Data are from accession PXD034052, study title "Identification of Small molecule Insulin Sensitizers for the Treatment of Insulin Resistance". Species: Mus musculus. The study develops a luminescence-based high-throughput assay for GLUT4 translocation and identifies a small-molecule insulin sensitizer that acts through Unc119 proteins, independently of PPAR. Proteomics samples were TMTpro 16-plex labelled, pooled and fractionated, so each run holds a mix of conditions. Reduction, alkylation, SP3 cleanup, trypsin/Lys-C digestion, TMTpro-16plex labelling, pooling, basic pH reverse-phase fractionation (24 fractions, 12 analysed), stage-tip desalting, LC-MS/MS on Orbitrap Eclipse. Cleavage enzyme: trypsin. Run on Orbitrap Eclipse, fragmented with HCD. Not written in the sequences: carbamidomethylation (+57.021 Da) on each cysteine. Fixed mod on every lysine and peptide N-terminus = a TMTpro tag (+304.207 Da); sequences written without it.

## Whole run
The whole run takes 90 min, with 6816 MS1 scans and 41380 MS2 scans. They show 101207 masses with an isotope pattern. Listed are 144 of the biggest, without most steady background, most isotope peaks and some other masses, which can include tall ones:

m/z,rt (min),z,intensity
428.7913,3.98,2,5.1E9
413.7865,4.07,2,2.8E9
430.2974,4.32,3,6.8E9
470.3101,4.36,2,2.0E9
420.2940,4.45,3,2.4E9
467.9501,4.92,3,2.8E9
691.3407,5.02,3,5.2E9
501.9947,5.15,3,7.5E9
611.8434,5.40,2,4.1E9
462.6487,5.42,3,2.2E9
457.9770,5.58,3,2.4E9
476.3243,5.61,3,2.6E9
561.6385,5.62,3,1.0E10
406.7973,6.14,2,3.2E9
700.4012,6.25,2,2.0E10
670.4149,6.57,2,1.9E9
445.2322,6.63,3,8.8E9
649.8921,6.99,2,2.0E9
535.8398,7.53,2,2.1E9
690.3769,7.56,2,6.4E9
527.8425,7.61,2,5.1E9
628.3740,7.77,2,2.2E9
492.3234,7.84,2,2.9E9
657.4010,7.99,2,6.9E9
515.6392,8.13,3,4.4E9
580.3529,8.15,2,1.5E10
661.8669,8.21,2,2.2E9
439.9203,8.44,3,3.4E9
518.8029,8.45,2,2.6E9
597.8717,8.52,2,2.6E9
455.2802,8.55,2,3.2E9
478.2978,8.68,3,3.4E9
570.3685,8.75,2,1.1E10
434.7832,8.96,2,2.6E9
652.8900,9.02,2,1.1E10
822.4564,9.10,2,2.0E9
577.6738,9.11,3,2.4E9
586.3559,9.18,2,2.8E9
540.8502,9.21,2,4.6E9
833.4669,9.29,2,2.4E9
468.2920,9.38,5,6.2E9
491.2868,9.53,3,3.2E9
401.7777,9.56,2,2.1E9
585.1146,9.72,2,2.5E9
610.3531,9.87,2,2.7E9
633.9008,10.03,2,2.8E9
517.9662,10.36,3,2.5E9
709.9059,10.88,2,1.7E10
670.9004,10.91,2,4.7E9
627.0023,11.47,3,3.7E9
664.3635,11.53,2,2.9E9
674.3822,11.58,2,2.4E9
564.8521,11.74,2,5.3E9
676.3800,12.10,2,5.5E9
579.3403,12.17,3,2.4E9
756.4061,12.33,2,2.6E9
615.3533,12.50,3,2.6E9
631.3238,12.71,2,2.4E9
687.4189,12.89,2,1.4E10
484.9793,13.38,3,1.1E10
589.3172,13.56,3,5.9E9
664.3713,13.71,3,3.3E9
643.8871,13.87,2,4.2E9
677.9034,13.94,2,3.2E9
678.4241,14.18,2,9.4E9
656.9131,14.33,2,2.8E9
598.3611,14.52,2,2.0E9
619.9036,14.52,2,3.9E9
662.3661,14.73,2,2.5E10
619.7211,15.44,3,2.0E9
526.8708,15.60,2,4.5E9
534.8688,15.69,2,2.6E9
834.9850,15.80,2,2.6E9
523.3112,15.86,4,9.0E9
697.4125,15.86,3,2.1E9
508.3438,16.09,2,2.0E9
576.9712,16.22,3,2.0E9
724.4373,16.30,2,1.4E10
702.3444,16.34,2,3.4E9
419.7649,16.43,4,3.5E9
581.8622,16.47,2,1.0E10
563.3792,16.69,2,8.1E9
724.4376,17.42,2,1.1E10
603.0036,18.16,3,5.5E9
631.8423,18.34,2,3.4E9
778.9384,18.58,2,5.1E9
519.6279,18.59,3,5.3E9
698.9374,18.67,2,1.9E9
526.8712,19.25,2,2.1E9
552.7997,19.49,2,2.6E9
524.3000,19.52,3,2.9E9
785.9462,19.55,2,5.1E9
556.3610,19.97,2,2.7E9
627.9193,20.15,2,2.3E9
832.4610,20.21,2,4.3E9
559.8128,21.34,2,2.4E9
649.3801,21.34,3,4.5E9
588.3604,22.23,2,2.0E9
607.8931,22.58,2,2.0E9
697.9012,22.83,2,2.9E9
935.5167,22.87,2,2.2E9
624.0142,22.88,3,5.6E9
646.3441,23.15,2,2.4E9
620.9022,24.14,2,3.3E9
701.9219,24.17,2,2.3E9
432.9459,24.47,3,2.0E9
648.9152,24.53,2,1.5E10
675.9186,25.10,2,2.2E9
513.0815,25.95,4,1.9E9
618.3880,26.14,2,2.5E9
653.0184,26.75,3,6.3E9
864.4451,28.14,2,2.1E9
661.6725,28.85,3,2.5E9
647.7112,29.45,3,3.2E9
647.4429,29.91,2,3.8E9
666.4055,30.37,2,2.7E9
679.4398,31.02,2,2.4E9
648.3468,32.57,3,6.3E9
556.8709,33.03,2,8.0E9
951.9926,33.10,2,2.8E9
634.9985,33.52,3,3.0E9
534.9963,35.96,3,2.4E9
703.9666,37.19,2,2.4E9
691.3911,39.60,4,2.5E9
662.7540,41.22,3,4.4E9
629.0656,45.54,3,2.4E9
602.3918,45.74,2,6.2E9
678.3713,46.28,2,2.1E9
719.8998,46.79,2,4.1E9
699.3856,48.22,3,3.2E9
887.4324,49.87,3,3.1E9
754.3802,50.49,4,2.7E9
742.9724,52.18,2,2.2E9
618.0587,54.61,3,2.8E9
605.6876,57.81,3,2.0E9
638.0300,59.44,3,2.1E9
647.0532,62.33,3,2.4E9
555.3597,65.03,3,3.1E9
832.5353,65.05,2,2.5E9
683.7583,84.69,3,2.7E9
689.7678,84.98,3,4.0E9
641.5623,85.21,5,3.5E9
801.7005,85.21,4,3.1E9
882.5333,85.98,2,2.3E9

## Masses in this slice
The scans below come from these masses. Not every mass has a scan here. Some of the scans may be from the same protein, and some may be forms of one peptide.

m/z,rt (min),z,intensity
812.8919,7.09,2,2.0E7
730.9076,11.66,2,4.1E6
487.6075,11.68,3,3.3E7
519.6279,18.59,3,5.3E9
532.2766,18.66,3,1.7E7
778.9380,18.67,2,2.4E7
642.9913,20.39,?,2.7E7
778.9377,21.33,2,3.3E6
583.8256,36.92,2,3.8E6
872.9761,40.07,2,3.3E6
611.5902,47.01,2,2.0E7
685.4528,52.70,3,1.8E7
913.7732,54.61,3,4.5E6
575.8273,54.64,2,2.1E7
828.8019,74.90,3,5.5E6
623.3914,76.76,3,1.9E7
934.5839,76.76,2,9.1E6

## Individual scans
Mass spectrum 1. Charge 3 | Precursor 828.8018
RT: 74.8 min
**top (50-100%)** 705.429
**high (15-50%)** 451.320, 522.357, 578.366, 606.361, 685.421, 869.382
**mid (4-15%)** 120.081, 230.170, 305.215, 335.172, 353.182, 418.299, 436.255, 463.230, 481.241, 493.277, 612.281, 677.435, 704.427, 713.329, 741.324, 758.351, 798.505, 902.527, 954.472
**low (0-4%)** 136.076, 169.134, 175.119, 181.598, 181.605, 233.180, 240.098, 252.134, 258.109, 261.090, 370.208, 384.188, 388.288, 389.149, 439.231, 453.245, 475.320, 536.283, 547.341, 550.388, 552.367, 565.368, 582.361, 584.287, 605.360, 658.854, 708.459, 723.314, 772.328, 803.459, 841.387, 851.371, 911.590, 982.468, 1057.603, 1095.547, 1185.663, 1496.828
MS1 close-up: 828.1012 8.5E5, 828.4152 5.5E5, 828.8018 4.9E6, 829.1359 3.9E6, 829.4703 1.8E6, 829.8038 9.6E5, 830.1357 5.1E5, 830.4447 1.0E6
Assignment: MGLVPPGTQMEQLLYAK
Confidence in the match: secure
Peak identities:
* 136.08 = imm(Y)
* 240.10 = EQ-H2O internal
* 252.13 = PPG internal
* 258.11 = EQ internal
* 261.09 = ME internal
* 305.22 = intact tag
* 353.18 = PPGT internal
* 384.19 = PGTQ internal
* 389.15 = QME internal
* 436.26 = b1
* 451.32 = y1
* 481.24 = PPGTQ internal
* 493.28 = b2
* 522.36 = y2
* 578.37 = a3
* 606.36 = b3
* 612.28 = PPGTQM internal
* 677.44 = a4
* 685.42 = y3
* 705.43 = b4
* 798.51 = y4
* 911.59 = y5
* 1057.60 = b8
* 1185.66 = b9

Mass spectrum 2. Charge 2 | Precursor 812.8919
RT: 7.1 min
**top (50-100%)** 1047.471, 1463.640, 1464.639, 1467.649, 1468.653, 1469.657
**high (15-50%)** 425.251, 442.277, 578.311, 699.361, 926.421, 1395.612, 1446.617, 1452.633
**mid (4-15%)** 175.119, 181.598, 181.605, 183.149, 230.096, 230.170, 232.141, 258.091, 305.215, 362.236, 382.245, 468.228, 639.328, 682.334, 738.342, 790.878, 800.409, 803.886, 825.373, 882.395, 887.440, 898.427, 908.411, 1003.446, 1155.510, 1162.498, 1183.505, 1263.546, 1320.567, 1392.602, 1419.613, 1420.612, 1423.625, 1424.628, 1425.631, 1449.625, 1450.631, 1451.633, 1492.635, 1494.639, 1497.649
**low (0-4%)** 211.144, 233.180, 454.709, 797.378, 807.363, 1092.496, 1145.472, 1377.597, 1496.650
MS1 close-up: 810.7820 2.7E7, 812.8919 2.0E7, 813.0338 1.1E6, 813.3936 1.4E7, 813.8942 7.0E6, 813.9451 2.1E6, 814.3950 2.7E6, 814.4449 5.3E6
Assignment: GTDCSTPCPLGR
Confidence in the match: secure
Peak identities:
* 175.12 = y1
* 232.14 = y2
* 305.22 = intact tag
* 362.24 = b1
* 425.25 = y4-NH3
* 442.28 = y4
* 468.23 = PCPL internal
* 578.31 = b3
* 682.33 = y6-NH3
* 699.36 = y6
* 738.34 = b4
* 797.38 = a5
* 800.41 = y7
* 803.89 = precursor-H2O²⁺
* 807.36 = b5-H2O
* 825.37 = b5
* 887.44 = y8
* 898.43 = a6
* 908.41 = b6-H2O
* 926.42 = b6
* 1047.47 = y9
* 1145.47 = y10-NH3
* 1155.51 = a8
* 1162.50 = y10
* 1183.51 = b8
* 1263.55 = y11

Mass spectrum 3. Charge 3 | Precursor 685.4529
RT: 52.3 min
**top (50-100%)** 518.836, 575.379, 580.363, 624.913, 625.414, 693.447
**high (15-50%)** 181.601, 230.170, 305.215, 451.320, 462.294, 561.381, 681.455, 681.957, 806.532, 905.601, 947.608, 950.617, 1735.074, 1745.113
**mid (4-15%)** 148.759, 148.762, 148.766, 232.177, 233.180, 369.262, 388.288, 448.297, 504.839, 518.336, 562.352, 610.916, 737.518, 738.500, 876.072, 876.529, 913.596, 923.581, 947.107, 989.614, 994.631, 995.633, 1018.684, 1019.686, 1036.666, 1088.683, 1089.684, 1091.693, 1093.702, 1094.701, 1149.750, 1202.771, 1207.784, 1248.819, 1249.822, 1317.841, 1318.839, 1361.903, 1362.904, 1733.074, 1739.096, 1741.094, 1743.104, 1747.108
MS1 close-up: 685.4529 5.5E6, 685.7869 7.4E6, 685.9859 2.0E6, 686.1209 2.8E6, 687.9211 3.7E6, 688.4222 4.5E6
Assignment: KGELLVIIEK
Confidence in the match: secure
Peak identities:
* 305.22 = intact tag
* 369.26 = b1²⁺
* 451.32 = y1
* 462.29 = b3²⁺
* 518.84 = b4²⁺
* 562.35 = y2-H2O
* 575.38 = b5²⁺
* 580.36 = y2
* 624.91 = b6²⁺
* 625.41 = b6²⁺ isotope
* 681.46 = b7²⁺
* 681.96 = b7²⁺ isotope
* 693.45 = y3
* 737.52 = b1
* 806.53 = y4
* 905.60 = y5
* 923.58 = b3
* 1018.68 = y6
* 1036.67 = b4
* 1149.75 = b5
* 1248.82 = b6
* 1249.82 = b6 isotope
* 1317.84 = y9
* 1361.90 = b7
* 1362.90 = b7 isotope

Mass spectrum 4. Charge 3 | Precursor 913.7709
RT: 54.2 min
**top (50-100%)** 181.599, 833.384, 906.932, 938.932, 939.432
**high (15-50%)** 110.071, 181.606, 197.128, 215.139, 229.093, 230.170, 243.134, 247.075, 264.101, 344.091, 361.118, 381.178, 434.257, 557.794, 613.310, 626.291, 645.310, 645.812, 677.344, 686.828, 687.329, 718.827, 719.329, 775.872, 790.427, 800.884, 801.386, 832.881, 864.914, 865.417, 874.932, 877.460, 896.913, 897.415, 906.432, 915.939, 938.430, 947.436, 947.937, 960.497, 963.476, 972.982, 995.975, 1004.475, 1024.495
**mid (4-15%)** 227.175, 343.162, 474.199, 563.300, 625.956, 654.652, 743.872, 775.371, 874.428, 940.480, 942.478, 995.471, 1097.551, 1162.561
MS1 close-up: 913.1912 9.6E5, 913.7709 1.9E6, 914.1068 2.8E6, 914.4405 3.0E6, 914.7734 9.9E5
Assignment: EENLSM[+15.9949]HQM[+15.9949]LDQTLLELNNM
Confidence in the match: secure
Peak identities:
* 110.07 = imm(H)
* 247.08 = y2-NH3
* 264.10 = y2
* 361.12 = y3-NH3
* 434.26 = b1
* 474.20 = y4-NH3
* 563.30 = b2
* 645.31 = b8²⁺
* 645.81 = b8²⁺ isotope
* 677.34 = b3
* 718.83 = b9²⁺
* 719.33 = b9²⁺ isotope
* 775.37 = b10²⁺
* 790.43 = b4
* 832.88 = b11²⁺
* 877.46 = b5
* 896.91 = b12²⁺
* 897.42 = b12²⁺ isotope
* 938.43 = b13-H2O²⁺
* 947.44 = b13²⁺
* 960.50 = b6-CH4SO
* 995.47 = b14-NH3²⁺
* 995.98 = b14-NH3²⁺ isotope
* 1024.50 = b6
* 1097.55 = b7-CH4SO

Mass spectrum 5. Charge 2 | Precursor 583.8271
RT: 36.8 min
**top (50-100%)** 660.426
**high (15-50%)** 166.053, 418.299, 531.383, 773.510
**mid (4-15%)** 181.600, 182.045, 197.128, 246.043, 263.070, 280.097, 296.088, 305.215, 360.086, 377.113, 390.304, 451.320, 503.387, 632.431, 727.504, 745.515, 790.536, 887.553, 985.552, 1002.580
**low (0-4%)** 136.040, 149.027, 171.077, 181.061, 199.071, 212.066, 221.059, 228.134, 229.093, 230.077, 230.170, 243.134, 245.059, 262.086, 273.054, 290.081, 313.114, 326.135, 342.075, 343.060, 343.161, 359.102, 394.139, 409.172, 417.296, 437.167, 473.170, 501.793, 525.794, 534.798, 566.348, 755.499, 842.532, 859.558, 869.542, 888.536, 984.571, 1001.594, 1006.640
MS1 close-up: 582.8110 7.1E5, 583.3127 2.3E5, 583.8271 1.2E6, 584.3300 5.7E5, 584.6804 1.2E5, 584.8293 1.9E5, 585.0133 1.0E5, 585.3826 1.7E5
Assignment: LLELNNM[+15.9949]
Confidence in the match: secure
Peak identities:
* 166.05 = y1
* 228.13 = LN internal
* 229.09 = NN internal
* 243.13 = LE internal
* 262.09 = y2-H2O
* 263.07 = y2-NH3
* 280.10 = y2
* 305.22 = intact tag
* 377.11 = y3-NH3
* 390.30 = a1
* 394.14 = y3
* 418.30 = b1
* 503.39 = a2
* 531.38 = b2
* 632.43 = a3
* 660.43 = b3
* 745.52 = a4
* 755.50 = b4-H2O
* 773.51 = b4
* 859.56 = a5
* 869.54 = b5-H2O
* 887.55 = b5
* 984.57 = b6-NH3
* 1001.59 = b6

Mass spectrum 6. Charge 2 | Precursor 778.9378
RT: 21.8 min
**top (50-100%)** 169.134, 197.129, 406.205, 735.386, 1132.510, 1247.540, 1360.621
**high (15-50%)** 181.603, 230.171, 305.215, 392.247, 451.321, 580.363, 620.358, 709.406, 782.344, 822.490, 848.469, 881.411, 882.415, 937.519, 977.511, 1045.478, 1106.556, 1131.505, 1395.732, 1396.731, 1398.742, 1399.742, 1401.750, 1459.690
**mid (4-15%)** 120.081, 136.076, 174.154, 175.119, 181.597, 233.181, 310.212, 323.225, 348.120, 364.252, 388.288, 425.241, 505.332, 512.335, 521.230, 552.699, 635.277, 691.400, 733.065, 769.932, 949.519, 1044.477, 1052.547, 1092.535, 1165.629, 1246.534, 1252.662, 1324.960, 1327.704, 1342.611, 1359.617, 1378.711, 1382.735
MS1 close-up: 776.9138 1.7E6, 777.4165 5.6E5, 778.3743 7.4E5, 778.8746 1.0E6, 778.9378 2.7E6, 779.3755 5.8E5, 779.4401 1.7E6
Assignment: SIDDLEEK
Confidence in the match: secure
Peak identities:
* 305.22 = intact tag
* 364.25 = a1
* 392.25 = b1
* 451.32 = y1
* 505.33 = b2
* 580.36 = y2
* 620.36 = b3
* 691.40 = y3-H2O
* 709.41 = y3
* 735.39 = b4
* 769.93 = precursor-H2O²⁺
* 822.49 = y4
* 848.47 = b5
* 937.52 = y5
* 949.52 = a6
* 977.51 = b6
* 1052.55 = y6
* 1106.56 = b7
* 1165.63 = y7

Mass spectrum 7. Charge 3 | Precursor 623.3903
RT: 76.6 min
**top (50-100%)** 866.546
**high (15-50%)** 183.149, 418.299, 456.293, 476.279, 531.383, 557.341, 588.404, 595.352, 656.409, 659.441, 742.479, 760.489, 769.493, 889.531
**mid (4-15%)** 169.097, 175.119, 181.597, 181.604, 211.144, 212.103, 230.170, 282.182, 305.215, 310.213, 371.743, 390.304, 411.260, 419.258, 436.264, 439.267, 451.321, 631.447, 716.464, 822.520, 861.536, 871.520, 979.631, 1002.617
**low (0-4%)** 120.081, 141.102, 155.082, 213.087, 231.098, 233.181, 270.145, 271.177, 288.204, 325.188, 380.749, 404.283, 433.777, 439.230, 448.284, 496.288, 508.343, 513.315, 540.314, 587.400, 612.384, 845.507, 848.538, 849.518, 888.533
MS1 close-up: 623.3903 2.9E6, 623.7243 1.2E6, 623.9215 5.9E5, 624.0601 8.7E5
Assignment: LLGATELPIVTPALR
Confidence in the match: secure
Peak identities:
* 141.10 = PA-CO internal
* 169.10 = PA internal
* 175.12 = y1
* 183.15 = LP-CO internal
* 211.14 = LP internal
* 213.09 = TE-H2O internal
* 231.10 = TE internal
* 270.15 = TPA internal
* 271.18 = y2-NH3
* 282.18 = PAL internal
* 288.20 = y2
* 305.22 = intact tag
* 310.21 = PIV internal
* 390.30 = a1
* 411.26 = PIVT internal
* 418.30 = b1
* 433.78 = y8²⁺
* 439.27 = y4-NH3
* 456.29 = y4
* 531.38 = b2
* 540.31 = y5-NH3
* 557.34 = y5
* 588.40 = b3
* 631.45 = a4
* 656.41 = y6
* 659.44 = b4
* 742.48 = b5-H2O
* 760.49 = b5
* 769.49 = y7
* 848.54 = y8-H2O
* 849.52 = y8-NH3
* 861.54 = a6
* 866.55 = y8
* 871.52 = b6-H2O
* 889.53 = b6
* 979.63 = y9
* 1002.62 = b7

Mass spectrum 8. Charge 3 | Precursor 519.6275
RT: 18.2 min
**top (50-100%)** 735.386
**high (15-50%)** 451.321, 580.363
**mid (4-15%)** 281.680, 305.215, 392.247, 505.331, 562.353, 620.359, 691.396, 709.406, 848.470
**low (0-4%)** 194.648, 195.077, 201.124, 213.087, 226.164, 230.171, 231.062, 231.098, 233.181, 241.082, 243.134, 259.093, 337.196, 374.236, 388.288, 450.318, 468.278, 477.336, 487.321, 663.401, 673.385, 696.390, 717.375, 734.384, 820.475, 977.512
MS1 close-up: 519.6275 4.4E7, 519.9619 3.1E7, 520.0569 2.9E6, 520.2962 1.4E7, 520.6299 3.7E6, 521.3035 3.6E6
The same neutral mass as scan 6, at another charge, but 4 min earlier. The peaks in common include scan 6's b2, b3, b4, b5, b6, y1, y2 and y3.
Assignment: SIDDLEEK
Confidence in the match: secure
Peak identities:
* 226.16 = y1²⁺
* 231.06 = DD internal
* 231.10 = EE-CO internal
* 241.08 = EE-H2O internal
* 243.13 = LE internal
* 259.09 = EE internal
* 281.68 = y2-H2O²⁺
* 305.22 = intact tag
* 392.25 = b1
* 451.32 = y1
* 477.34 = a2
* 487.32 = b2-H2O
* 505.33 = b2
* 562.35 = y2-H2O
* 580.36 = y2
* 620.36 = b3
* 691.40 = y3-H2O
* 709.41 = y3
* 717.38 = b4-H2O
* 735.39 = b4
* 820.48 = a5
* 848.47 = b5
* 977.51 = b6

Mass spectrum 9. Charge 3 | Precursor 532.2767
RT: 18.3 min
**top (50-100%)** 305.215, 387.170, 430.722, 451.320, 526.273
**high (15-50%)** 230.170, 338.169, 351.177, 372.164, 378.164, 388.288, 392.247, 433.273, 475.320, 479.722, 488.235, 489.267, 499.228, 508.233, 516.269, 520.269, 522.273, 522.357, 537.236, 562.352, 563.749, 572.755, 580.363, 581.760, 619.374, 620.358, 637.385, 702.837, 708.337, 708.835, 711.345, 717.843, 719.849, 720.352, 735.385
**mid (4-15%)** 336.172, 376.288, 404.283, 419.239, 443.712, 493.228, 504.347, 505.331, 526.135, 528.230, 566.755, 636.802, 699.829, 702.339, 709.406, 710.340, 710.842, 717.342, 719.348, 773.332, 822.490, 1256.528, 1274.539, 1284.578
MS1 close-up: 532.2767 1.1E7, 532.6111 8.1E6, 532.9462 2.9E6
Compared with scan 6, this peptide measures about 37.95 Da heavier. Shared peaks include scan 6's b1, b2, b3, y1, y2, y3 and y4. Moved by the same mass: that scan's b4 to 773.33.
Assignment: SIDDLEEK, carrying a calcium ion in place of two protons (+37.947 Da) at an undetermined site
Confidence in the match: probable
Peak identities:
* 305.22 = intact tag
* 392.25 = b1
* 451.32 = y1
* 479.72 = y5-NH3²⁺
* 488.24 = y5²⁺
* 505.33 = b2
* 526.27 = precursor-H2O³⁺
* 537.24 = y6-NH3²⁺
* 562.35 = y2-H2O
* 580.36 = y2
* 620.36 = b3
* 709.41 = y3
* 773.33 = b4
* 822.49 = y4

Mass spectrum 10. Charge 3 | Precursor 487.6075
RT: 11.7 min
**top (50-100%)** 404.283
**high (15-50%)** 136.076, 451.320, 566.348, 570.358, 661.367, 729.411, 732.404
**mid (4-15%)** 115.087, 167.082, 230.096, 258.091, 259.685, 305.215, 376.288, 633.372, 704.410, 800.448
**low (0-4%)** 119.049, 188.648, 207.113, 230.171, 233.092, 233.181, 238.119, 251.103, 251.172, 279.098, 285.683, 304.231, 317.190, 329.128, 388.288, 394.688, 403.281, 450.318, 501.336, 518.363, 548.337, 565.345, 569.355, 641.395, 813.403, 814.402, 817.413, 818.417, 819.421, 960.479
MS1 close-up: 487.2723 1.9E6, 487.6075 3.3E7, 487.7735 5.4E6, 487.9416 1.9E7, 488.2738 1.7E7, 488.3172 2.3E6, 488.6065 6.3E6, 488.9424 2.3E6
Assignment: VPCAYDK
Confidence in the match: secure
Peak identities:
* 136.08 = imm(Y)
* 230.10 = PC-CO internal
* 251.10 = YD-CO internal
* 258.09 = PC internal
* 279.10 = YD internal
* 305.22 = intact tag
* 329.13 = PCA internal
* 376.29 = a1
* 404.28 = b1
* 451.32 = y1
* 501.34 = b2
* 548.34 = y2-H2O
* 566.35 = y2
* 633.37 = a3
* 661.37 = b3
* 704.41 = a4
* 729.41 = y3
* 732.40 = b4
* 800.45 = y4
* 960.48 = y5

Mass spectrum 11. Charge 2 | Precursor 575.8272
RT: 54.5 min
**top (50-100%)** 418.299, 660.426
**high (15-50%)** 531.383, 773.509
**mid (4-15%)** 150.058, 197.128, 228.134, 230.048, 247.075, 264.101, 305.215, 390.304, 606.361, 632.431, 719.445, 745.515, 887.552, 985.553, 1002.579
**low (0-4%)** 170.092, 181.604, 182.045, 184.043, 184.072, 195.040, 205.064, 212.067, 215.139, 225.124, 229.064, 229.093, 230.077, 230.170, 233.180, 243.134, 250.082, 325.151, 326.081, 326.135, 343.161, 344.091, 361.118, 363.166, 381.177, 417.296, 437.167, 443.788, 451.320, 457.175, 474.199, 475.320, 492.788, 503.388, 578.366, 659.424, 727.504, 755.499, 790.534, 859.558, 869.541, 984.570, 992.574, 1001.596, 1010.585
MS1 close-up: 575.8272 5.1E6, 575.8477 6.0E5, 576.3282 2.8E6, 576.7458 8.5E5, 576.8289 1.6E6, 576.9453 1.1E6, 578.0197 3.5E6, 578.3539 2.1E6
Relative to scan 5, the neutral mass is about 16.00 Da lighter. The peaks in common include that scan's b1, b2, b3, b4, b5 and b6. Shifted by that mass: that scan's y1 to 150.06, y2 to 264.10.
Assignment: LLELNNM
Confidence in the match: secure
Peak identities:
* 150.06 = y1
* 215.14 = LE-CO internal
* 225.12 = LE-H2O internal
* 228.13 = LN internal
* 229.09 = NN internal
* 243.13 = LE internal
* 247.08 = y2-NH3
* 264.10 = y2
* 305.22 = intact tag
* 361.12 = y3-NH3
* 390.30 = a1
* 418.30 = b1
* 474.20 = y4-NH3
* 503.39 = a2
* 531.38 = b2
* 632.43 = a3
* 660.43 = b3
* 745.52 = a4
* 755.50 = b4-H2O
* 773.51 = b4
* 859.56 = a5
* 869.54 = b5-H2O
* 887.55 = b5
* 984.57 = b6-NH3
* 1001.60 = b6

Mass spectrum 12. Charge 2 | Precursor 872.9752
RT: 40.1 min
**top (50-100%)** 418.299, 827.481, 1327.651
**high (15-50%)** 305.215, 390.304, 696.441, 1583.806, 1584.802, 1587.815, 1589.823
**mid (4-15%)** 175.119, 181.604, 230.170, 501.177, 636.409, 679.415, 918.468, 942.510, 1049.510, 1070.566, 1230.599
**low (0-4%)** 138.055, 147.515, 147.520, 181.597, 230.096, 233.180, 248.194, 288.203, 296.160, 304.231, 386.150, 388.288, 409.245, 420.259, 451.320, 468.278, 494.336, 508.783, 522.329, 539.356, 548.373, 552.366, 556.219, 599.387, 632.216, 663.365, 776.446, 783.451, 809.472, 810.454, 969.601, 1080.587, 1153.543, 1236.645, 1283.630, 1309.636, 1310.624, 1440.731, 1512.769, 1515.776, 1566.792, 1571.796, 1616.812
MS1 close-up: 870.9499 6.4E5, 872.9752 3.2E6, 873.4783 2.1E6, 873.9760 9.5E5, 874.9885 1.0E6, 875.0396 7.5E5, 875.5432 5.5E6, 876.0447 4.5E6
Assignment: IPCQDMPPTLIR
Confidence in the match: secure
Peak identities:
* 175.12 = y1
* 288.20 = y2
* 296.16 = PPT internal
* 305.22 = intact tag
* 386.15 = PCQ internal
* 390.30 = a1
* 409.25 = PPTL internal
* 418.30 = b1
* 501.18 = PCQD internal
* 522.33 = PPTLI internal
* 599.39 = y5
* 632.22 = PCQDM internal
* 679.42 = y6-NH3
* 696.44 = y6
* 809.47 = y7-H2O
* 810.45 = y7-NH3
* 827.48 = y7
* 918.47 = b5
* 942.51 = y8
* 1049.51 = b6
* 1070.57 = y9
* 1230.60 = y10
* 1309.64 = y11-H2O
* 1310.62 = y11-NH3
* 1327.65 = y11
* 1440.73 = b10-NH3

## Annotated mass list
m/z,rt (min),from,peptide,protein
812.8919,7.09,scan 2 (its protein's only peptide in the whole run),GTDCSTPCPLGR,Megf10 (rests on one peptide)
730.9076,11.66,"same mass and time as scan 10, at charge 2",VPCAYDK,Crkl
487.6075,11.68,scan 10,VPCAYDK,Crkl
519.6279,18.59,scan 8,SIDDLEEK,Tpm1
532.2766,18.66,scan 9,SIDDLEEK with a calcium ion in place of two protons (+37.947 Da); the site is not settled,Tpm1
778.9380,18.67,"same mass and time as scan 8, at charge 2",SIDDLEEK,Tpm1
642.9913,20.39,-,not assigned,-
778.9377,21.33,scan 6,SIDDLEEK,Tpm1
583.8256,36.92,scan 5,LLELNNM[+15.9949],Tpm1
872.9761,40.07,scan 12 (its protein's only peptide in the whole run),IPCQDMPPTLIR,Tcirg1 (rests on one peptide)
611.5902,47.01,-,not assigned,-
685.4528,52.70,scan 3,KGELLVIIEK,Crkl
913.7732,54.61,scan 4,EENLSM[+15.9949]HQM[+15.9949]LDQTLLELNNM,Tpm1
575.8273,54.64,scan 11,LLELNNM,Tpm1
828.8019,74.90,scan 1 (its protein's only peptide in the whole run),MGLVPPGTQMEQLLYAK,Sfxn2 (rests on one peptide)
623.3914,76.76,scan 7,LLGATELPIVTPALR,Kpna2
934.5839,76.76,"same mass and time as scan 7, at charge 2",LLGATELPIVTPALR,Kpna2

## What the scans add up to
- Scans 3 and 10: 2 peptides of Crk-like protein (Crkl, P47941). These scans cover residues 146-155 and 247-253 of its 303 residues.
- Scans 4, 5, 6, 8, 9 and 11: 3 peptides of Tropomyosin 1, alpha (Tpm1, F8WID5). These scans cover residues 294-301 and 307-326 of its 326 residues.